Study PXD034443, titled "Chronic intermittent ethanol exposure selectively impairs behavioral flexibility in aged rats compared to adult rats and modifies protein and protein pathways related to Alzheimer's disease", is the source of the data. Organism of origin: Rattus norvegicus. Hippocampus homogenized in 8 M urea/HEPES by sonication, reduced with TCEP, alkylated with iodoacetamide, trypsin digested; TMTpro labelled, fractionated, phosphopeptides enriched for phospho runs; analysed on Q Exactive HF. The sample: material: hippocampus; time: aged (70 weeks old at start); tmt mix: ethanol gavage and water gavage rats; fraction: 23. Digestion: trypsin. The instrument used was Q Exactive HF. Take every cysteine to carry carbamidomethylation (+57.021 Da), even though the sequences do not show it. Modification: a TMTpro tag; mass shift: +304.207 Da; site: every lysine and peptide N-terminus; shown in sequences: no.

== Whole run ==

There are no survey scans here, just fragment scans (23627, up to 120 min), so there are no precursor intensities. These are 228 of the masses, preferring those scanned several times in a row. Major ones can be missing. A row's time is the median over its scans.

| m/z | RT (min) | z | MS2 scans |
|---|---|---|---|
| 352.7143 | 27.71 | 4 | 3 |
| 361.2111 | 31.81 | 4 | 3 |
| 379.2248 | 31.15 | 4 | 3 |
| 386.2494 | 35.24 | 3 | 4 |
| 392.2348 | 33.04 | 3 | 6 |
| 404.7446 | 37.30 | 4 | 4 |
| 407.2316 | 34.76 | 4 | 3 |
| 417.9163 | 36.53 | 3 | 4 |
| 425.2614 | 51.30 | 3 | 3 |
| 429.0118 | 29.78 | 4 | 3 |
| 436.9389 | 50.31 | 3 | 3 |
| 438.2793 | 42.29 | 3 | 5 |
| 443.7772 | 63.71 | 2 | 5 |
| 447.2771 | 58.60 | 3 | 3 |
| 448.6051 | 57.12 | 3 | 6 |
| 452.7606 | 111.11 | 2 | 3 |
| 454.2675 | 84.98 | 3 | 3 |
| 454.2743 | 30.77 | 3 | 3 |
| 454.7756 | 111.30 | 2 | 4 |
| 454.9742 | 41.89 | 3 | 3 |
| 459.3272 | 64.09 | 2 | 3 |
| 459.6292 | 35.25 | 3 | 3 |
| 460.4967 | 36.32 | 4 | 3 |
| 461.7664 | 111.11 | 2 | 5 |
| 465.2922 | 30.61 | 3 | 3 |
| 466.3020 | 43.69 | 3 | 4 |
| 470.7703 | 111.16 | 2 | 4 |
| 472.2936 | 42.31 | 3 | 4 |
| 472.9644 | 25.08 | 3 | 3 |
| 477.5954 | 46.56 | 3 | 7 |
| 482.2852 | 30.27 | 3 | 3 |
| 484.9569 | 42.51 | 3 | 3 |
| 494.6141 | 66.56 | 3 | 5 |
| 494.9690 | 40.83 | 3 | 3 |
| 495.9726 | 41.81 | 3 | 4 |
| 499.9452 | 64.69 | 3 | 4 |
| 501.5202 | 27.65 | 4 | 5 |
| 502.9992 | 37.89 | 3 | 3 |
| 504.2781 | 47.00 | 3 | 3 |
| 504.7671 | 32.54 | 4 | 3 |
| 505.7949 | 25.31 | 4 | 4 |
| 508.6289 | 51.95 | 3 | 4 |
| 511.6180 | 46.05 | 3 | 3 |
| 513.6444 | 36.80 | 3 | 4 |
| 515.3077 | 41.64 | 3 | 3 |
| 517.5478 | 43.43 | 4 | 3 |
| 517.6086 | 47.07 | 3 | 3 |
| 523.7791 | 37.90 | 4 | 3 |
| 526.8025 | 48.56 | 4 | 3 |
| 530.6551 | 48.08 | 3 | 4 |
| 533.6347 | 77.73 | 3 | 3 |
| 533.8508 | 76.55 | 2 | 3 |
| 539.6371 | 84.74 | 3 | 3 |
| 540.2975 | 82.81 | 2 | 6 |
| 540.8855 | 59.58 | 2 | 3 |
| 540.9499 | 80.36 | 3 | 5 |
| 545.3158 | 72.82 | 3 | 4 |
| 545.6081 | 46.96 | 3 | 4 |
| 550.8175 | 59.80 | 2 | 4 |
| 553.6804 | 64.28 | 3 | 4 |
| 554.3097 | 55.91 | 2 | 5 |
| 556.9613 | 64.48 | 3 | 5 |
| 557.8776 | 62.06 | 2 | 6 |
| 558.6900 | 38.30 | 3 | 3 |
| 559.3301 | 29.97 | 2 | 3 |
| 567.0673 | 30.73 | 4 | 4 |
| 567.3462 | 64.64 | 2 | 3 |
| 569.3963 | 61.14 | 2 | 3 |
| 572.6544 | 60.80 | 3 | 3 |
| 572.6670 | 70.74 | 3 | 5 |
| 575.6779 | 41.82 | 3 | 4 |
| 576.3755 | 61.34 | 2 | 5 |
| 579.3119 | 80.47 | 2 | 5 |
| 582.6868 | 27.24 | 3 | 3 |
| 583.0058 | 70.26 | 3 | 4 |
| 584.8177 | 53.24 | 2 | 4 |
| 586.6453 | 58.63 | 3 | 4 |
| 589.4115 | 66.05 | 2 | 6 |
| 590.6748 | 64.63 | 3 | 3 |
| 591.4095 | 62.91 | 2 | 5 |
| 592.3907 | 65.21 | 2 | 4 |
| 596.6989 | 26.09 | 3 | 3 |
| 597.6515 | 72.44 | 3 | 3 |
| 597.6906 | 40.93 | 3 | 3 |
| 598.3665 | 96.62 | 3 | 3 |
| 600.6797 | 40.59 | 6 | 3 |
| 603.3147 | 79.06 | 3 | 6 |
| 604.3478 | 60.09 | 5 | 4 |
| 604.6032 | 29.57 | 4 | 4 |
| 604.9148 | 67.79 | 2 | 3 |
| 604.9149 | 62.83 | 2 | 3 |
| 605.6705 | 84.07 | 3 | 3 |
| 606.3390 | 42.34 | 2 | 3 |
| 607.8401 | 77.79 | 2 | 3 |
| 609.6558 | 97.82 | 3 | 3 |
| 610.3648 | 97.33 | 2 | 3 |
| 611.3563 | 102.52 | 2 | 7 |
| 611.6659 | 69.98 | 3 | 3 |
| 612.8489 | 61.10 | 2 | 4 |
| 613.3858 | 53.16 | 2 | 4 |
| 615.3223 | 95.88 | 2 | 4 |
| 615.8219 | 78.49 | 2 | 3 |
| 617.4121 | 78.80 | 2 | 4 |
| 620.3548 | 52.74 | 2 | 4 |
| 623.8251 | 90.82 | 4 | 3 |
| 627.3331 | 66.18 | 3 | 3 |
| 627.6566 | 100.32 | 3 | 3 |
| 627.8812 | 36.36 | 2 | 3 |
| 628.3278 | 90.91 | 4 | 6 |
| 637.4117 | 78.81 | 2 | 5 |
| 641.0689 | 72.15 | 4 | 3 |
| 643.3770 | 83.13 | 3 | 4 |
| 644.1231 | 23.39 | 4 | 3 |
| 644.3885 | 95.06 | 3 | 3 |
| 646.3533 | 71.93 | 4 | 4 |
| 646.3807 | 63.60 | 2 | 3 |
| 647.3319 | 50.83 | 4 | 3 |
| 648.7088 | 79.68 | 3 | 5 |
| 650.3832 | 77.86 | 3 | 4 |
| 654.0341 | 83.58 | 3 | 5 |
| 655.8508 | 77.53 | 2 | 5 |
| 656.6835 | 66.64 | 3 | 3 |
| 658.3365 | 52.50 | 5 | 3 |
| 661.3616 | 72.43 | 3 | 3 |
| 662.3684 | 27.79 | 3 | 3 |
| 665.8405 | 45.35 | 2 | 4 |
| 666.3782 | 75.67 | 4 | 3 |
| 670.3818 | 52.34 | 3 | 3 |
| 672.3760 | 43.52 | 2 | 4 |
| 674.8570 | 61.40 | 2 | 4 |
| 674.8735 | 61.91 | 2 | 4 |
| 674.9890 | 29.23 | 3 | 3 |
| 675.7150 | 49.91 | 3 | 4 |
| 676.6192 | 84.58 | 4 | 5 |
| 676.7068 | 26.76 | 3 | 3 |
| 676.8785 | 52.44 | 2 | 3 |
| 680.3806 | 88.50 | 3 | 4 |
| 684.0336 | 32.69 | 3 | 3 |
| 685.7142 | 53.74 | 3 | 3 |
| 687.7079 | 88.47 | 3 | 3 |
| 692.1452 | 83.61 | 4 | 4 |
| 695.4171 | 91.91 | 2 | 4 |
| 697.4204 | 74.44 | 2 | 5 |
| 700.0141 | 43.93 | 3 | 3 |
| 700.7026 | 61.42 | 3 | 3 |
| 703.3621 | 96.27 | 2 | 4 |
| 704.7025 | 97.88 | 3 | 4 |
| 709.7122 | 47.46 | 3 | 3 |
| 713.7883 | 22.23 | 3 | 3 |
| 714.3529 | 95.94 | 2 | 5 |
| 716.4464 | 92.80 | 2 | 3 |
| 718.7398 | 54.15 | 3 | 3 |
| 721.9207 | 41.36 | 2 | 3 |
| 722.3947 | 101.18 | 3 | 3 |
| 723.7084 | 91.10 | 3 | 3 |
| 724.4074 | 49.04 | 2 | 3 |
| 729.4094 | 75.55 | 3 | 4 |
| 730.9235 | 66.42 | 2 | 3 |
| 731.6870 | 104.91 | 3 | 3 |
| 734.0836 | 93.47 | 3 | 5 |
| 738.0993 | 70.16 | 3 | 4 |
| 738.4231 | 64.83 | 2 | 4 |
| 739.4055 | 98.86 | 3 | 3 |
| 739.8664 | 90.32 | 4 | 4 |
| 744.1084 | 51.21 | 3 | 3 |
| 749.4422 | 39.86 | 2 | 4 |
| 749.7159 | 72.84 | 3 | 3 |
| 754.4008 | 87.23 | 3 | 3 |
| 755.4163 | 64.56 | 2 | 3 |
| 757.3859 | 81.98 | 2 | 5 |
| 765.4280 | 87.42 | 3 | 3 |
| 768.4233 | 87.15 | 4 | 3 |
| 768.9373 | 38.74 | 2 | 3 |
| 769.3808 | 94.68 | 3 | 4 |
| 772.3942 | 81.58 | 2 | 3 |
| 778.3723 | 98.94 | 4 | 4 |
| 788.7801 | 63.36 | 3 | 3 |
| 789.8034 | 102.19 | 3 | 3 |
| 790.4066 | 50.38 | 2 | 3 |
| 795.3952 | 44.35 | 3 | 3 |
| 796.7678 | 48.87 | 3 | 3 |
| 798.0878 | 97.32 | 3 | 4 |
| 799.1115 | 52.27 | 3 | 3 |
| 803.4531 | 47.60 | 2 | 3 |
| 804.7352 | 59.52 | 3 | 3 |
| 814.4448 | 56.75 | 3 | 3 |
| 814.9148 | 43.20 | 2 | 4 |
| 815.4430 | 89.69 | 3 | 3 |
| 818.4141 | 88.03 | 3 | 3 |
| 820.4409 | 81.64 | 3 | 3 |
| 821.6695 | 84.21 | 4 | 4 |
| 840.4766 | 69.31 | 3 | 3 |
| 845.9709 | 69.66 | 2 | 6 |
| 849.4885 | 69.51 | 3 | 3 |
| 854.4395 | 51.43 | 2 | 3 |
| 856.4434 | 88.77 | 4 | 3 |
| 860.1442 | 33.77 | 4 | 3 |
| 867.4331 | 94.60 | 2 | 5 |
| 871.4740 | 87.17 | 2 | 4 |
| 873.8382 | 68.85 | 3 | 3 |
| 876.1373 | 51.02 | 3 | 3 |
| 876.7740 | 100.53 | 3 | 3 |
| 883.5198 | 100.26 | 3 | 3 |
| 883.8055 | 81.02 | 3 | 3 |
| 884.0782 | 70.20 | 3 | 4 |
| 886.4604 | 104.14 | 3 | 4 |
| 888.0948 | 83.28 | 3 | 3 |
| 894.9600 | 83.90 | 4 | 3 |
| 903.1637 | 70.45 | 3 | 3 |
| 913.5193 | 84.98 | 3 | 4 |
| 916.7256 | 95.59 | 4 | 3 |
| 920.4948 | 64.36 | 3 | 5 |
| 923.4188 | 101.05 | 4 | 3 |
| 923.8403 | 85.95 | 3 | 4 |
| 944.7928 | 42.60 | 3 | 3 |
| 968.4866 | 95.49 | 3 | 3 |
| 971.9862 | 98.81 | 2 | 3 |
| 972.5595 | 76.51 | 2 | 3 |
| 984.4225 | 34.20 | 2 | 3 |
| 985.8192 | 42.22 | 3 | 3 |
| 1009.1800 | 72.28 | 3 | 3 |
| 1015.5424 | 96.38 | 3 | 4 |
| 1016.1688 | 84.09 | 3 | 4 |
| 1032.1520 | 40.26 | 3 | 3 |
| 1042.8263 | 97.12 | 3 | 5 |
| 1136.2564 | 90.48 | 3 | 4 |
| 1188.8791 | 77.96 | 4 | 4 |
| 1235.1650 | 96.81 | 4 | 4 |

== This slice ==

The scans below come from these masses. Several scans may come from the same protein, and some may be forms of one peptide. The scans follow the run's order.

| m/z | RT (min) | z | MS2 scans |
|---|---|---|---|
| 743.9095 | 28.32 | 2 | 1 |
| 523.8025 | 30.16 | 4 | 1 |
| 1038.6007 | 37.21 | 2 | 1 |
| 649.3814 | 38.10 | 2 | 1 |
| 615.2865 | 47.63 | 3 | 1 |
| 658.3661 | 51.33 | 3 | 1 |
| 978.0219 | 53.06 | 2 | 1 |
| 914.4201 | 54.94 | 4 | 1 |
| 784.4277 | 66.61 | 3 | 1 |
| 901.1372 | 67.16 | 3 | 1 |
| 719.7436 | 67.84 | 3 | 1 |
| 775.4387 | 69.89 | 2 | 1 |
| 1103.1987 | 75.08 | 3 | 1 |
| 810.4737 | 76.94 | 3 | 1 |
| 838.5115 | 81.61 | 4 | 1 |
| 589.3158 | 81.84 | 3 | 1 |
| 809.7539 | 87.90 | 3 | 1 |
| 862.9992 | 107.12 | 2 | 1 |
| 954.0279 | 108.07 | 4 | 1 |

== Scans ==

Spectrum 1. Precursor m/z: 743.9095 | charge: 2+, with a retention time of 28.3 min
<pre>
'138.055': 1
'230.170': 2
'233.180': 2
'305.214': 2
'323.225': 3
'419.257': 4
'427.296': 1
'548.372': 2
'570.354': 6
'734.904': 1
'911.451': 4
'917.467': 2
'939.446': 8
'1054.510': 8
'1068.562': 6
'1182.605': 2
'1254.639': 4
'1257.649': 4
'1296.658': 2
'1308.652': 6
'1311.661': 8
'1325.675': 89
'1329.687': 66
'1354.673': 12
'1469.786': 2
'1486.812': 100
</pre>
Best candidate: NPNASEPK plus a sodium ion in place of a proton (+21.982 Da), site not determined 25%; none of these 75%
Explained peaks: precursor 1486.81, b6 939.45, y7 1068.56, a6 911.45, b1 419.26, y2 548.37, cleaved tag 305.21, precursor-18^2 734.90

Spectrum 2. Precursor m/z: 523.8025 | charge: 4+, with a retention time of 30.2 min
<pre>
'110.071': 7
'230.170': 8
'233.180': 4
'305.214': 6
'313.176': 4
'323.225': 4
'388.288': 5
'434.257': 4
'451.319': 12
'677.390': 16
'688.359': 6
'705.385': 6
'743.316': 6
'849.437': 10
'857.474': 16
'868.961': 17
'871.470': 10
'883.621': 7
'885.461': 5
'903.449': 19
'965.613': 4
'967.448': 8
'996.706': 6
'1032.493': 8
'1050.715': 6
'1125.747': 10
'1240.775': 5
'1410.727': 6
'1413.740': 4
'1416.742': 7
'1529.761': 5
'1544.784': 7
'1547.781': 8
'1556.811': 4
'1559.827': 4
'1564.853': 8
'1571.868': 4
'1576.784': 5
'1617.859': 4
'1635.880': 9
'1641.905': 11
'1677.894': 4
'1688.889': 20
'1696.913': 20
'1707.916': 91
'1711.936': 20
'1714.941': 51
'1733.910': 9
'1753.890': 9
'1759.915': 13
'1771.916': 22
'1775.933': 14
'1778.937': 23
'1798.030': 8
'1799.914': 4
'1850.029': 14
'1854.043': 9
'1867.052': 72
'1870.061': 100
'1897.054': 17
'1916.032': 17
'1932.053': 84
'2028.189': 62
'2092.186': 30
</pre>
Best candidate: ERDM[Oxidation]DELKK 90%
Explained peaks: precursor 2092.19, b5-64 903.45, a3 677.39, y1 451.32, y4 1125.75, b5 967.45, b6-64 1032.49, y2 883.62, cleaved tag 305.21, b3-17 688.36, y3 996.71, b3 705.39, y5 1240.78, b1 434.26

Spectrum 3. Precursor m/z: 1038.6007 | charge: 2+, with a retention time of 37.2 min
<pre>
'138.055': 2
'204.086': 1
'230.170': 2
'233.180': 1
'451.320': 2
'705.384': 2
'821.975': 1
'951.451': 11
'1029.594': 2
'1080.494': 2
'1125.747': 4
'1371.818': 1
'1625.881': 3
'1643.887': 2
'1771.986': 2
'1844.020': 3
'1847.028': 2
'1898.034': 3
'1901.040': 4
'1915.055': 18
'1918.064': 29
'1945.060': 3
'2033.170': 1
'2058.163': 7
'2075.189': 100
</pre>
Against scan 2, this peptide measures about 15.99 Da lighter. Shared peaks include scan 2's b3, y1 and y4. Shifted by that mass: that scan's b5 to 951.45.
Best candidate: ERDMDELKK 90%
Explained peaks: b5 951.45, y4 1125.75, b8 1625.88, b3 705.38, b6 1080.49, precursor-18^2 1029.59, y1 451.32, y6 1371.82, y8^2 821.98

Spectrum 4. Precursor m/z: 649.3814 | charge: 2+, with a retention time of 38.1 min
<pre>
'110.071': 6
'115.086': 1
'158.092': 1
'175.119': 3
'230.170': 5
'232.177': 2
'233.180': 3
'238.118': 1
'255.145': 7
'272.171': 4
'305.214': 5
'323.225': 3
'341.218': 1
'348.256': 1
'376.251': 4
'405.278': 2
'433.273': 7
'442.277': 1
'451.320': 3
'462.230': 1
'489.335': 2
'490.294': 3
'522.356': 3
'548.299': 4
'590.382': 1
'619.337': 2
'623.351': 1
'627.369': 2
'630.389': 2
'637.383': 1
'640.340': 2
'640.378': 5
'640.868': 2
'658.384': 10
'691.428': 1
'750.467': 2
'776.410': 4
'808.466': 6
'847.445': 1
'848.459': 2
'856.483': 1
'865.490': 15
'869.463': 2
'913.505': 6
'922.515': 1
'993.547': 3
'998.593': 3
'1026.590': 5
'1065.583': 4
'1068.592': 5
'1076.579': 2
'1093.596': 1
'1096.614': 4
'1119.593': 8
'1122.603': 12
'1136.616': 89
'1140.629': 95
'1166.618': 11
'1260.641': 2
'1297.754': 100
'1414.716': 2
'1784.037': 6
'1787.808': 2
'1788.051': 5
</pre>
Best candidate: QGPAPTGLPR 99%
Explained peaks: precursor 1297.75, y9 865.49, b4 658.38, y2-17 255.15, b1 433.27, y8 808.47, b7 913.51, cleaved tag 305.21, y6 640.38, b8 1026.59, y2 272.17, y1 175.12, b2 490.29, a8 998.59, a1 405.28, a4 630.39, precursor-17^2 640.87, y9-17 848.46, y1-17 158.09, y4 442.28, y6-17 623.35, b6 856.48

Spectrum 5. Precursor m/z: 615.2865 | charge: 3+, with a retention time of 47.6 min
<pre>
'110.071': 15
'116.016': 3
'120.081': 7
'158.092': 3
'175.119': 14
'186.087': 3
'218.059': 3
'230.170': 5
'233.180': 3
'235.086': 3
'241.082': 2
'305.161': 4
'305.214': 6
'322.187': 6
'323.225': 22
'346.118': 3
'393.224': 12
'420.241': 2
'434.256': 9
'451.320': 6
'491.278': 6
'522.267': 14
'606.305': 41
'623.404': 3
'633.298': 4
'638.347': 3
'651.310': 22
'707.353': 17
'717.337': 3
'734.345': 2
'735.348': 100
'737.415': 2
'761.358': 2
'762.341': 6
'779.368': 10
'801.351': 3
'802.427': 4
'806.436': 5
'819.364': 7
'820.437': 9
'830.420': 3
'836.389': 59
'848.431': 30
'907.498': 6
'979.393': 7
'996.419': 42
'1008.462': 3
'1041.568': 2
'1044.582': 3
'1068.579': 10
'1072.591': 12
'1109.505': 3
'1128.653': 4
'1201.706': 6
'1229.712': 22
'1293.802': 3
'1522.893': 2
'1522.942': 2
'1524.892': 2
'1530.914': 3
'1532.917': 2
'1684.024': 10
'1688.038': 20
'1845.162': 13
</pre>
Best candidate: EGDELCGQEEAFR 99%
Explained peaks: b4 735.35, y7 836.39, y8 996.42, b3 606.31, b5 848.43, y5 651.31, a4 707.35, y4 522.27, y1 175.12, y3 393.22, y6 779.37, a5 820.44, b1 434.26, y7-17 819.36, imm(F) 120.08, y8-17 979.39, b2 491.28, cleaved tag 305.21, y6-17 762.34, y2 322.19, y2-17 305.16, y5-18 633.30, internal-CGQ 346.12, internal-GQ 186.09, y1-17 158.09, b5-18 830.42, internal-CG 218.06, y9 1109.51, b4-18 717.34, b6 1008.46, y6-18 761.36

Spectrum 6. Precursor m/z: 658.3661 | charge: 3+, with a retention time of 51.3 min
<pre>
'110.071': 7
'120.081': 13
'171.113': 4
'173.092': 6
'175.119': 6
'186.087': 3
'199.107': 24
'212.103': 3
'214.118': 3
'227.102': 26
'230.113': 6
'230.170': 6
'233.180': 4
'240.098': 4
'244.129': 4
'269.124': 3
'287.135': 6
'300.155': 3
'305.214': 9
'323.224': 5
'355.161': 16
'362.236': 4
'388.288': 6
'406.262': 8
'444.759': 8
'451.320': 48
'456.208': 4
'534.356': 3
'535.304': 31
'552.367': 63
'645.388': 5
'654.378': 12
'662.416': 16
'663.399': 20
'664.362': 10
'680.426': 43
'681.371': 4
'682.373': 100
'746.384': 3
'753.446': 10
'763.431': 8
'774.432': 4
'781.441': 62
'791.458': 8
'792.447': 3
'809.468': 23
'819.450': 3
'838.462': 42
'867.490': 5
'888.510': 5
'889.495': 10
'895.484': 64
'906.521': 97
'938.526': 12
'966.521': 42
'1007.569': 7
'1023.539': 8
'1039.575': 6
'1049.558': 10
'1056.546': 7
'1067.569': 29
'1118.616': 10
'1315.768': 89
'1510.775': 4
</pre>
Best candidate: TEFVGGATPEQTK 99%
Explained peaks: b3 682.37, y5 906.52, b6 895.48, y2 552.37, b4 781.44, y1 451.32, y3 680.43, b7 966.52, b5 838.46, b2 535.30, b8 1067.57, internal-PE 227.10, internal-TP 199.11, y4 809.47, y3-17 663.40, y3-18 662.42, internal-PEQ 355.16, imm(F) 120.08, a7 938.53, a3 654.38, a4 753.45, b3-18 664.36, b8-18 1049.56, y5-17 889.50, cleaved tag 305.21, y5-18^2 444.76, b1 406.26, b4-18 763.43, y4-18 791.46, y6 1007.57, a8 1039.58, internal-AT 173.09, internal-GGAT 287.14, internal-QT 230.11, a6 867.49, y5-18 888.51, internal-TPEQ 456.21, internal-TP-28 171.11, internal-GGA 186.09, internal-VGG 214.12, internal-QT-18 212.10, y4-17 792.45, y2-18 534.36

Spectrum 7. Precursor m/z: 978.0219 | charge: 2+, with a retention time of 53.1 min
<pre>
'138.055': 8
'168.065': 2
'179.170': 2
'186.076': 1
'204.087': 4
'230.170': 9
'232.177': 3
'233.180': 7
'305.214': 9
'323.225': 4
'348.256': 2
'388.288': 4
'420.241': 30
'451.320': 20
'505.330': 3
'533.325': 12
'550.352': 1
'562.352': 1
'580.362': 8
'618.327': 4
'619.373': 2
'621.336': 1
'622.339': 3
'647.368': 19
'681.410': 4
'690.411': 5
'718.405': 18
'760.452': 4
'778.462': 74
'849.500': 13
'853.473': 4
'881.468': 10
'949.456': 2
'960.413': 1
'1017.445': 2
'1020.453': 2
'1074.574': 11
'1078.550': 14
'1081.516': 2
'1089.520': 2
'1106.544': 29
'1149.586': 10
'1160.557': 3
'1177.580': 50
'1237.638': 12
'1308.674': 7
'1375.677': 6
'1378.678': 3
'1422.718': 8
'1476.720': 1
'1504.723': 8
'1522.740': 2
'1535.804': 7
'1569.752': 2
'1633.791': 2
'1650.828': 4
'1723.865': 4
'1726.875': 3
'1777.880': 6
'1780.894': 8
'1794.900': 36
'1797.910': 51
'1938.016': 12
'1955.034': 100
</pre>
Best candidate: DINAYN[Ammonia-loss]GAAPTEK 70%; none of these 30%
Explained peaks: precursor 1955.03, y4 778.46, b9 1177.58, b1 420.24, b8 1106.54, y1 451.32, b3 647.37, b4 718.41, a8 1078.55, y5 849.50, y9 1237.64, b2 533.33, y8 1074.57, a9 1149.59, b5 881.47, cleaved tag 305.21, y2 580.36, b12 1504.72, y11 1422.72, y10 1308.67, y12 1535.80, b11 1375.68, a4 690.41, y4-18 760.45, y3 681.41, a5 853.47, b9-17 1160.56, a2 505.33, a3 619.37, b8-17 1089.52, y2-18 562.35, a12 1476.72

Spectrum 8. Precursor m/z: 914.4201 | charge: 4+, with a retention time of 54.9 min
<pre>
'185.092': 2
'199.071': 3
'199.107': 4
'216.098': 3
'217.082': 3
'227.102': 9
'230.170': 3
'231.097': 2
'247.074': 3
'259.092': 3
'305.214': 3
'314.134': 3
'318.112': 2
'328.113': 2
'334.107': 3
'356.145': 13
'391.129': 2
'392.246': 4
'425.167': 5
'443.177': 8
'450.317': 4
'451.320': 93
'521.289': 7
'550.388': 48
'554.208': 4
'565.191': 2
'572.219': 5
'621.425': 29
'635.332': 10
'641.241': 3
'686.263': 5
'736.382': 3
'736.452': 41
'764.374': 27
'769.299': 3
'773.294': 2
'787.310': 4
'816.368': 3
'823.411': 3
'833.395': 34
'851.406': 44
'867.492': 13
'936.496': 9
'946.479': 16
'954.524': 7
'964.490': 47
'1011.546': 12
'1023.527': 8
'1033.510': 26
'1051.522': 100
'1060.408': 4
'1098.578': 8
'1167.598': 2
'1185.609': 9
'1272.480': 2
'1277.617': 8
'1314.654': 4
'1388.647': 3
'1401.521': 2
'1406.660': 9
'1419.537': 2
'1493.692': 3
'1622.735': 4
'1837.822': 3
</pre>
Best candidate: SENESLSPEESENTTGDTEESSGSMDAVK 99%
Explained peaks: b7 1051.52, y1 451.32, y2 550.39, b6 964.49, b5 851.41, y4 736.45, b5-18 833.40, y3 621.43, b4 764.37, b7-18 1033.51, b6-18 946.48, internal-PEE 356.15, y5 867.49, y7 1011.55, b3 635.33, b10 1406.66, internal-PE 227.10, y9 1185.61, a6 936.50, y8 1098.58, b9 1277.62, a7 1023.53, internal-SPEE 443.18, y6 954.52, b2 521.29, internal-PEESEN 686.26, internal-PEESE 572.22, b12 1622.74, y10 1314.65, b1 392.25, internal-PE-28 199.11, a5 823.41, b11 1493.69, cleaved tag 305.21, internal-MD 247.07, internal-ES-18 199.07, internal-SPE 314.13, internal-NT 216.10, a4 736.38, internal-EE 259.09, internal-SMD 334.11, internal-ES 217.08, b14 1837.82, b10-18 1388.65, internal-MDA 318.11, y9-18 1167.60, internal-GSMD 391.13, internal-TE 231.10, internal-SP 185.09

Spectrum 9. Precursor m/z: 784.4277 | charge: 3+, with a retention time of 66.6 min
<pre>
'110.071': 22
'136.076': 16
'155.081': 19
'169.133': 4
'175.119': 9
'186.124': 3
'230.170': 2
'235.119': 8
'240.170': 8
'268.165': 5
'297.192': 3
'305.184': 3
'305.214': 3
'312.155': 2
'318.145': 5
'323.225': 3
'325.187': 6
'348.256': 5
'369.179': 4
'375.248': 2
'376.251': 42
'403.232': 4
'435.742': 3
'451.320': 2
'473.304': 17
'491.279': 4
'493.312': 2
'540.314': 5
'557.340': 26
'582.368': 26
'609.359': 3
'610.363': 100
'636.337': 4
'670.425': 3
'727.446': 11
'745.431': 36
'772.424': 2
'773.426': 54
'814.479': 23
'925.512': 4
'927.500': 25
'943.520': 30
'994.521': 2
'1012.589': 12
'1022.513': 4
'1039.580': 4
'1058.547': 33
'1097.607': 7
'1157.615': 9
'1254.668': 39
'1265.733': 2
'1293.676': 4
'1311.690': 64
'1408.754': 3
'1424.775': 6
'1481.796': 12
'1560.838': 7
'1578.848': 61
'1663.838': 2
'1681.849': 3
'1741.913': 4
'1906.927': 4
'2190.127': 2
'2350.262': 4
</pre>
Best candidate: APHYPGIGPVDESGIPTAIR 99%
Explained peaks: b3 610.36, y13 1311.69, y16 1578.85, b4 773.43, b1 376.25, y12 1254.67, a4 745.43, y10 1058.55, y9 943.52, a3 582.37, y5 557.34, b6 927.50, y8 814.48, imm(H) 110.07, internal-PG 155.08, b2 473.30, imm(Y) 136.08, y15 1481.80, y7 727.45, y11 1157.62, y1 175.12, internal-PH 235.12, b8 1097.61, y16-18 1560.84, internal-PGIG 325.19, y14 1424.78, a1 348.26, y5-17 540.31, internal-PGI 268.17, internal-YPG 318.15, y17 1741.91, y9-18 925.51, internal-GPVD 369.18, y13-18 1293.68, b11 1408.75, b5^2 435.74, cleaved tag 305.21, y6 670.43, b14 1681.85, b14-18 1663.84, internal-PVD 312.16

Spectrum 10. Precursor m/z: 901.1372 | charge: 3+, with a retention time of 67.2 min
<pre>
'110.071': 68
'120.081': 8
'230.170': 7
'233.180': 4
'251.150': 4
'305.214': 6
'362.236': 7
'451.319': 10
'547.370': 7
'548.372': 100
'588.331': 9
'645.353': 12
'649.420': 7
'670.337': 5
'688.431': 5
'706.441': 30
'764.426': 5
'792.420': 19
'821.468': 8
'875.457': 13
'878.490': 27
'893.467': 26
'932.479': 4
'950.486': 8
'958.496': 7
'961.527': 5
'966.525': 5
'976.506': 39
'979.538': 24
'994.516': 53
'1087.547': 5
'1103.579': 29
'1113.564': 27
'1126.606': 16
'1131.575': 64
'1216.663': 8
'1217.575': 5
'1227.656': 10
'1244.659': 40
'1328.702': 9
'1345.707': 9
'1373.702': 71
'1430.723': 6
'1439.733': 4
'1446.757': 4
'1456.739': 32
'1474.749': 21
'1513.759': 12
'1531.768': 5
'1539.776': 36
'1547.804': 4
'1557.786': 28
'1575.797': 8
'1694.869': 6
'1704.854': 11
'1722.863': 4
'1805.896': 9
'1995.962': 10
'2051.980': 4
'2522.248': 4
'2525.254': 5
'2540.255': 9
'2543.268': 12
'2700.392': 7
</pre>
Best candidate: GPEGFTTHLETTFTGDGTPK 99%
Explained peaks: y2 548.37, b10 1373.70, imm(H) 110.07, b8 1131.58, b7 994.52, b9 1244.66, b7-18 976.51, b11-18 1456.74, y4 706.44, a8 1103.58, b12-18 1557.79, y6 878.49, b8-18 1113.56, b6 893.47, y7 979.54, b11 1474.75, b5 792.42, y8 1126.61, b6-18 875.46, b4 645.35, b13-18 1704.85, y9 1227.66, y1 451.32, b16 1995.96, b14-18 1805.90, b3 588.33, y10 1328.70, a10 1345.71, y5 821.47, a9 1216.66, imm(F) 120.08, b12 1575.80, b1 362.24, y3 649.42, cleaved tag 305.21, a13 1694.87, y4-18 688.43, a5 764.43, a7 966.53, y7-18 961.53, internal-HL 251.15, a11 1446.76, a12 1547.80, y11-18 1439.73, b13 1722.86

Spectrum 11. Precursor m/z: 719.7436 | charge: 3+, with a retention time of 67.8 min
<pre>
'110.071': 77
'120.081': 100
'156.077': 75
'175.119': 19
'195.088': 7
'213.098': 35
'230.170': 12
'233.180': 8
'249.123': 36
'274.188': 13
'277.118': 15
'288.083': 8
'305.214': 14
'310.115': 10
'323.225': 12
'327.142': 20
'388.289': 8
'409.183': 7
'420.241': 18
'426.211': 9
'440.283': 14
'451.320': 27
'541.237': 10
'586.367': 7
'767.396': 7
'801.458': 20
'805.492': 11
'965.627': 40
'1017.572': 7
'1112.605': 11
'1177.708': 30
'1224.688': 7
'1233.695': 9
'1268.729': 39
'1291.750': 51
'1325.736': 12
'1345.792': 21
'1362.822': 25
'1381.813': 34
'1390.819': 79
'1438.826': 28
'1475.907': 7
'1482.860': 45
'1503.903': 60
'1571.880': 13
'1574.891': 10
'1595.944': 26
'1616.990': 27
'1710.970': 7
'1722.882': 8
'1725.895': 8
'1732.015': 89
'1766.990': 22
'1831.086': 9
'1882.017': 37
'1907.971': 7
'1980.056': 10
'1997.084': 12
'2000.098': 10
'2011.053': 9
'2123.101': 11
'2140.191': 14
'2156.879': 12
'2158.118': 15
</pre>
Best candidate: DIKPDNVLLDVNGH 99%
Explained peaks: b10 1732.02, b7 1390.82, imm(H) 110.07, y1 156.08, b8 1503.90, b6 1291.75, b3 965.63, y2 213.10, b5 1177.71, b9 1616.99, a7 1362.82, y3 327.14, b1 420.24, cleaved tag 305.21, y5 541.24, y3-17 310.12, b11 1831.09, y4 426.21, a8 1475.91, y2-18 195.09, y4-17 409.18

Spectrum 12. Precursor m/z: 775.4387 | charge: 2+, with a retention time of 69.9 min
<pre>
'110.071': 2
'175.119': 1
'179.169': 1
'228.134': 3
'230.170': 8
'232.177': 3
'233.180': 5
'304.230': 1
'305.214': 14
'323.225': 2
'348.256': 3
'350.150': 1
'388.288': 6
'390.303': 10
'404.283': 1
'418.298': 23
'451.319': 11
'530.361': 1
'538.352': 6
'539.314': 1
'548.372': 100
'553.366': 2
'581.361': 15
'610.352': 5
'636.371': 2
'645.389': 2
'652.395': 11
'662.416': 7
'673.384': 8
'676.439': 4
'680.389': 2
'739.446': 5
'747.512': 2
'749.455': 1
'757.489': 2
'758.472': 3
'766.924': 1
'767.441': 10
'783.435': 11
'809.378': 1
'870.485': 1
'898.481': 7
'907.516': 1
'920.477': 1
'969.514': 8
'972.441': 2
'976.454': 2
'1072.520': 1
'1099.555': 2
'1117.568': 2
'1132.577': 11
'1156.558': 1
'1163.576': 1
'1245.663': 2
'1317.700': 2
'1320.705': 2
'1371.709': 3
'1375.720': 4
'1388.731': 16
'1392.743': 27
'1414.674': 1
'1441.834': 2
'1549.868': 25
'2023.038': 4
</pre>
Best candidate: IYWMNSK 99%
Explained peaks: precursor 1549.87, b1 418.30, b2 581.36, cleaved tag 305.21, y6 1132.58, y1 451.32, y4 783.44, y3 652.40, a1 390.30, b3 767.44, y5 969.51, b4 898.48, y2 538.35, a3 739.45, b6 1099.56, a2 553.37, precursor-17^2 766.92, a4 870.49

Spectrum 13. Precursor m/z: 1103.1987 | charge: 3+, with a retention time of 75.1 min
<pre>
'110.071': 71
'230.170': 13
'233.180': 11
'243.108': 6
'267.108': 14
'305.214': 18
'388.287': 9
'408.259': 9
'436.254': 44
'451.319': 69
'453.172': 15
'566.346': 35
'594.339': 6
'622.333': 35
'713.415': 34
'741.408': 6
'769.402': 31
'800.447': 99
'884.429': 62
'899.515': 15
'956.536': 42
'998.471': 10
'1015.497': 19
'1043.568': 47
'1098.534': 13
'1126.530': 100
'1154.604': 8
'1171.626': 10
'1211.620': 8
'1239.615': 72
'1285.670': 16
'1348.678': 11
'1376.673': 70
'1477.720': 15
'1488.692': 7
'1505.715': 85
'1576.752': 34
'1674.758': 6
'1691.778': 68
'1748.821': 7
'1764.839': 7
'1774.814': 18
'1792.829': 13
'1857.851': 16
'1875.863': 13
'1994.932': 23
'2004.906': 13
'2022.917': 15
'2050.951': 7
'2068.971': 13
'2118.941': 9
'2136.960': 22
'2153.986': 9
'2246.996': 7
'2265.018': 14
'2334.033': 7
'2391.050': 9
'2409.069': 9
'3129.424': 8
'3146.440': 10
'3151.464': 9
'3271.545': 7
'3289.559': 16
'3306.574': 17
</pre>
Best candidate: MWFDNQIHEADTTENQSGVSFDK 99%
Explained peaks: b6 1126.53, y4 800.45, b9 1505.72, b7 1239.62, imm(H) 110.07, b8 1376.67, y1 451.32, b11 1691.78, b4 884.43, y7 1043.57, b1 436.25, y6 956.54, y2 566.35, b2 622.33, b10 1576.75, y3 713.42, b3 769.40, a14 1994.93, b15 2136.96, cleaved tag 305.21, b12-18 1774.81, y9 1285.67, b14 2022.92, a9 1477.72, y5 899.52, internal-HEAD 453.17, internal-HE 267.11, b16 2265.02, b14-18 2004.91, b12 1792.83, y16 2068.97, a6 1098.53, b13-18 1875.86, a8 1348.68, y8 1171.63, b5 998.47, b18-18 2391.05, a1 408.26, b15-18 2118.94, b18 2409.07, a7 1211.62, y8-17 1154.60, b16-18 2247.00, a12 1764.84, y16-18 2050.95, b17-18 2334.03, b9-17 1488.69, a2 594.34, b11-17 1674.76, a3 741.41, internal-NQ 243.11

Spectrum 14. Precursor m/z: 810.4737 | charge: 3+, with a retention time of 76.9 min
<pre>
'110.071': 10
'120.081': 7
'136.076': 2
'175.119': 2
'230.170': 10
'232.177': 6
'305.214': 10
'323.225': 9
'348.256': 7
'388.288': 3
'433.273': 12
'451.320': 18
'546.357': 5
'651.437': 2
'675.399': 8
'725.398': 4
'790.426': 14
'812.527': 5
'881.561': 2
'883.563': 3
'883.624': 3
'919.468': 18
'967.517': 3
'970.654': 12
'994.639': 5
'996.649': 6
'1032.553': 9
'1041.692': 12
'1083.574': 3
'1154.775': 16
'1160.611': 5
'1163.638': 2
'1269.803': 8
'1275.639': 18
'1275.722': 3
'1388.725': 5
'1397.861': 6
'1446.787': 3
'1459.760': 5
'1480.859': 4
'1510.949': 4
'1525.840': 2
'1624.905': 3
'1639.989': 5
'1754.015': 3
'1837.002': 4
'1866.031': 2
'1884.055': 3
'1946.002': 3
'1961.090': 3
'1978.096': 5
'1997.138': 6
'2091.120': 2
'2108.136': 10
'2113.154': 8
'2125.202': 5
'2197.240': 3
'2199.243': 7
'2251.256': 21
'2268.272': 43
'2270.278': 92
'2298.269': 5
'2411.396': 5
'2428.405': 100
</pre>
Best candidate: QLEDELQDLASKK 99%
Explained peaks: b5 919.47, y1 451.32, b8 1275.64, y5 1154.78, b4 790.43, b1 433.27, y4 1041.69, y3 970.65, cleaved tag 305.21, b6 1032.55, y6 1269.80, b3 675.40, y12 1997.14, y7 1397.86, b10 1459.76, b2 546.36, b7 1160.61, b9 1388.73, y9 1639.99, y8 1510.95, y2 883.62, b12-18 1961.09, y11 1884.06, y11-18 1866.03

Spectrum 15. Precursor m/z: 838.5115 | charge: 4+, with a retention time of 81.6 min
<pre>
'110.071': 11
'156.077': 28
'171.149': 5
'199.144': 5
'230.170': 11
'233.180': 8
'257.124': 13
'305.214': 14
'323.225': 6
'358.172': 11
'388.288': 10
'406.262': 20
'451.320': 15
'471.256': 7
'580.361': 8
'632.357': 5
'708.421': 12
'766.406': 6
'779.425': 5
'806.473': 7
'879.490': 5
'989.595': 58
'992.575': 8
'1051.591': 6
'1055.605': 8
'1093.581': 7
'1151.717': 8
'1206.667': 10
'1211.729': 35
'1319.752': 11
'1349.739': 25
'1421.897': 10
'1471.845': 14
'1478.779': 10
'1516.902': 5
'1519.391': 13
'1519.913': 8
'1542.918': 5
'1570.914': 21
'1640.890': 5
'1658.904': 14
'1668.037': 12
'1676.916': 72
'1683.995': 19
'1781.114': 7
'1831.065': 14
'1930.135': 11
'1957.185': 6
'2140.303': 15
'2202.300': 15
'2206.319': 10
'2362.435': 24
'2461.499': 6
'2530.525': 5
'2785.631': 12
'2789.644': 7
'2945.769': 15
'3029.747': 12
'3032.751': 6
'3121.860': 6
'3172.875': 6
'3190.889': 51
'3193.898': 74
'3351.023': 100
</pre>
Best candidate: TPEFKPYVIFVKPAIQEK 99%
Explained peaks: precursor 3351.02, y6 989.60, b5 1211.73, b12 2362.44, b8 1570.91, b1 406.26, b9 1684.00, y17 2945.77, y13 2140.30, y1 451.32, b10 1831.07, b7 1471.85, cleaved tag 305.21, y3 708.42, y9 1668.04, b11 1930.14, y7 1421.90, y2 580.36, internal-PEFK 806.47, y10 1781.11, b3 632.36, b14 2530.53, b4 779.43, a8 1542.92

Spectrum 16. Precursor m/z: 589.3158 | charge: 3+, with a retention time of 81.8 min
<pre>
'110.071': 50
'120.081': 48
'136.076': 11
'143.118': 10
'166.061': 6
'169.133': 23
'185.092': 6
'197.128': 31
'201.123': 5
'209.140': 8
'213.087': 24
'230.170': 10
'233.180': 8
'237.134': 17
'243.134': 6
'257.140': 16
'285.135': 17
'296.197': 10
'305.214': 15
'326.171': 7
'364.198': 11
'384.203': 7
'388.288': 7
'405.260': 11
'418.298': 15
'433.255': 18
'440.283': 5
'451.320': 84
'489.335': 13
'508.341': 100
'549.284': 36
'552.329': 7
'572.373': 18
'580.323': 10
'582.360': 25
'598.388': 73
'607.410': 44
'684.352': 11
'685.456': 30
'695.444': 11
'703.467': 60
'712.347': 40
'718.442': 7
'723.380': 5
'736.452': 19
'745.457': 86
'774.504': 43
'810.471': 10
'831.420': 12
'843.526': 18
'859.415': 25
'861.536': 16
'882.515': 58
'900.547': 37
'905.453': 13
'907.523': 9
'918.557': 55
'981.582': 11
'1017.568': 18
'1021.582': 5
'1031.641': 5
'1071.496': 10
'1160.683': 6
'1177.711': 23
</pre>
Best candidate: EDYFPDLMK 99%
Explained peaks: y1 451.32, imm(F) 120.08, b3 712.35, b2 549.28, y2 582.36, b4 859.42, cleaved tag 305.21, a4 831.42, y3 695.44, imm(Y) 136.08, a3 684.35, y4 810.47, b6 1071.50, y5 907.52, internal-PDL 326.17

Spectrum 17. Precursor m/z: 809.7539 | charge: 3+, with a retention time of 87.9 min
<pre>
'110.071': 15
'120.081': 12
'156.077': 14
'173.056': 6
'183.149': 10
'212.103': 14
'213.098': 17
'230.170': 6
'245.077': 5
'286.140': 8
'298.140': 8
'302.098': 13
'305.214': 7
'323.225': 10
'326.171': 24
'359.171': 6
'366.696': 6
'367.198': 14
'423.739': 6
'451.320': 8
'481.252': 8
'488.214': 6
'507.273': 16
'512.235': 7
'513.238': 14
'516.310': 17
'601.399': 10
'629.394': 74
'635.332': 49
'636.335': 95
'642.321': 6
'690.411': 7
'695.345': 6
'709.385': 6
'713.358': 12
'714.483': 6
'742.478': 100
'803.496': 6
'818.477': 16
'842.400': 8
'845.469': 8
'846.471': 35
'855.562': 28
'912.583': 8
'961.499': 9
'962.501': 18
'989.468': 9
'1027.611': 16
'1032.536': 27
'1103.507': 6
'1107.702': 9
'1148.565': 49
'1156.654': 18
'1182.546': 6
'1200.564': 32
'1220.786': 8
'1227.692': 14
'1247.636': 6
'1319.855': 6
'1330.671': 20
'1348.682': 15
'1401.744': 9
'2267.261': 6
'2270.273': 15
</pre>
Best candidate: PGGLLLGDEAPNFEANTTIGH 99%
Explained peaks: b5 742.48, b4 629.39, y11 1200.56, b6 855.56, b9 1156.65, y2 213.10, b3 516.31, b8 1027.61, imm(H) 110.07, b10 1227.69, y1 156.08, internal-GDE 302.10, y7 713.36, imm(F) 120.08, a4 601.40, y9 989.47, internal-EAP 298.14, internal-LGD 286.14, b7 912.58, y8 842.40, cleaved tag 305.21, internal-PNFE 488.21, y6 642.32, y10 1103.51, a5 714.48, y7-18 695.35, y11-18 1182.55, internal-PNF 359.17

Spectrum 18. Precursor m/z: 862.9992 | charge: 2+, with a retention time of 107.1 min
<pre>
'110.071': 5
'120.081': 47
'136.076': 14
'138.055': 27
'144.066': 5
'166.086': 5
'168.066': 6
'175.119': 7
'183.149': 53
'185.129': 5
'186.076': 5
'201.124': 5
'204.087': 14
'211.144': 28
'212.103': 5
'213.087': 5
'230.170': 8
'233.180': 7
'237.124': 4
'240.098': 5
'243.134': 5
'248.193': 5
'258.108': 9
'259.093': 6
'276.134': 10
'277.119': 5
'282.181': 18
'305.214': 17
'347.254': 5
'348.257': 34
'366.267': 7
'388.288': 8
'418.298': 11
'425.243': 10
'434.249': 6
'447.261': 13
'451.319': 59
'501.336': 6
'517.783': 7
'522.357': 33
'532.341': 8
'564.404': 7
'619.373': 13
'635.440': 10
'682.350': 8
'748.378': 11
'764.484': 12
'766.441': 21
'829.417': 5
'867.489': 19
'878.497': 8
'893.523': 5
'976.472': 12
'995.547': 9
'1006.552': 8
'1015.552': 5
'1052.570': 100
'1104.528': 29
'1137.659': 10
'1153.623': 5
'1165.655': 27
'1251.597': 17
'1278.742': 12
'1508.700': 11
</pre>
Best candidate: LNSFTQGILPIAF 99%
Explained peaks: b7 1052.57, imm(F) 120.08, b8 1165.66, b4 766.44, b5 867.49, internal-PIA 282.18, cleaved tag 305.21, b3 619.37, y4 447.26, b9 1278.74, b1 418.30, a8 1137.66, b6 995.55, b2 532.34, y1 166.09, y2 237.12

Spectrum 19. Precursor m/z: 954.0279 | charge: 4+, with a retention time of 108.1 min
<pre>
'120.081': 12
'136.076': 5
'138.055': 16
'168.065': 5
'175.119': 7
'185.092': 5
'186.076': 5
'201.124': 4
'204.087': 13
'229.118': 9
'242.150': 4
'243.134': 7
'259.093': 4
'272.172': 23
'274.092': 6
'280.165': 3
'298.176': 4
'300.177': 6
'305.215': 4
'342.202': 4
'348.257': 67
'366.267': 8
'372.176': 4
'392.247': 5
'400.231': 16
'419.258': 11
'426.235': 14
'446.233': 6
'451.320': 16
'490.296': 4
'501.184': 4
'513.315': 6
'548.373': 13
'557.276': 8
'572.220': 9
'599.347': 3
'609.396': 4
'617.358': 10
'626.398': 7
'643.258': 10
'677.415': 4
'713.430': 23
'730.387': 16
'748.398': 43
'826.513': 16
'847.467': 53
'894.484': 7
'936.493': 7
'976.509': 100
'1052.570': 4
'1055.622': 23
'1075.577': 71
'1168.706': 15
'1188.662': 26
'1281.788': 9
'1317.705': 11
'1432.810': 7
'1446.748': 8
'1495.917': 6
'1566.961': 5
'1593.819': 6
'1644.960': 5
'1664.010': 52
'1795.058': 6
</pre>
Best candidate: NPTMVEVLEEFPSIQMPATLLLTQLSLLQPR 99%
Explained peaks: b6 976.51, b7 1075.58, b5 847.47, y15 1664.01, b4 748.40, b8 1188.66, y6 713.43, y9 1055.62, y2 272.17, y7 826.51, y3 400.23, b4-18 730.39, y10 1168.71, internal-PSIQ 426.24, imm(F) 120.08, b9 1317.71, b1 419.26, b3 617.36, y11 1281.79, internal-VE 229.12, b10 1446.75, internal-PSIQM 557.28, internal-LE 243.13, y1 175.12, y5 626.40, y4 513.32, y16 1795.06, b11 1593.82, y13 1495.92, y14 1566.96, internal-PS 185.09, internal-SI 201.12, internal-IQ 242.15, internal-EE 259.09, internal-PATLLL 609.40, internal-PSI 298.18, cleaved tag 305.22, internal-LEE 372.18, internal-EVL 342.20, b3-18 599.35, internal-PSI-18 280.17

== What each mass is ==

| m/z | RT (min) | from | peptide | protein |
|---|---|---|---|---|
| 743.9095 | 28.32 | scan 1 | NPNASEPK + a sodium ion in place of a proton (+21.982 Da) (site open) (only a guess) | Atp1a1, if the peptide is right |
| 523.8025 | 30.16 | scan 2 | ERDM[Oxidation]DELKK | Atp1a1 |
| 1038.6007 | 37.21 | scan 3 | ERDMDELKK | Atp1a1 |
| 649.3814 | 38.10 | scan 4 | QGPAPTGLPR | Cdc42bpb |
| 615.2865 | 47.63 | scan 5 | EGDELCGQEEAFR | Nos1 |
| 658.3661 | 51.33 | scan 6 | TEFVGGATPEQTK | Atg2b |
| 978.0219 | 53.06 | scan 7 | DINAYN[Ammonia-loss]GAAPTEK (uncertain) | Prdx6, if the peptide is right |
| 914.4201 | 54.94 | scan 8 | SENESLSPEESENTTGDTEESSGSMDAVK | Setd3 |
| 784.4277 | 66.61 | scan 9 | APHYPGIGPVDESGIPTAIR | Sorbs2 |
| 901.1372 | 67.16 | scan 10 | GPEGFTTHLETTFTGDGTPK | Nos1 |
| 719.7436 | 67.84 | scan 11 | DIKPDNVLLDVNGH | Cdc42bpb |
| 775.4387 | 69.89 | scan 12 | IYWMNSK | L1cam |
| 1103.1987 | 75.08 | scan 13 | MWFDNQIHEADTTENQSGVSFDK | Atp1a1 |
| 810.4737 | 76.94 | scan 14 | QLEDELQDLASKK | Cdc42bpb |
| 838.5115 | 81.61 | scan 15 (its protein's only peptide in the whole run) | TPEFKPYVIFVKPAIQEK | Mpp3 (rests on one peptide) |
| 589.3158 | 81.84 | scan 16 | EDYFPDLMK | Setd3 |
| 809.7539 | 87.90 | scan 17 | PGGLLLGDEAPNFEANTTIGH | Prdx6 |
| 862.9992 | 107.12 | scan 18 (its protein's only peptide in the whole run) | LNSFTQGILPIAF | Cables1 (rests on one peptide) |
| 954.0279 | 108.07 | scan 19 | NPTMVEVLEEFPSIQMPATLLLTQLSLLQPR | Nos1 |

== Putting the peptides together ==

- Scans 2, 3 and 13: 2 peptides of Sodium/potassium-transporting ATPase subunit alpha-1 (Atp1a1, P06685). These scans cover residues 29-37 and 391-413 of its 1023 residues. Scan 1 may belong here too.
- Scans 4, 11 and 14: 3 peptides of Serine/threonine-protein kinase MRCK beta (Cdc42bpb, Q7TT49). These scans cover residues 200-213, 796-808 and 1622-1631 of its 1713 residues.
- Scans 5, 10 and 19: 3 peptides of Nitric oxide synthase 1 (Nos1, P29476). These scans cover residues 99-118, 916-928 and 1143-1173 of its 1429 residues.
- Scans 8 and 16: 2 peptides of Actin-histidine N-methyltransferase (Setd3, G3V6U9). These scans cover residues 76-84 and 565-593 of its 596 residues.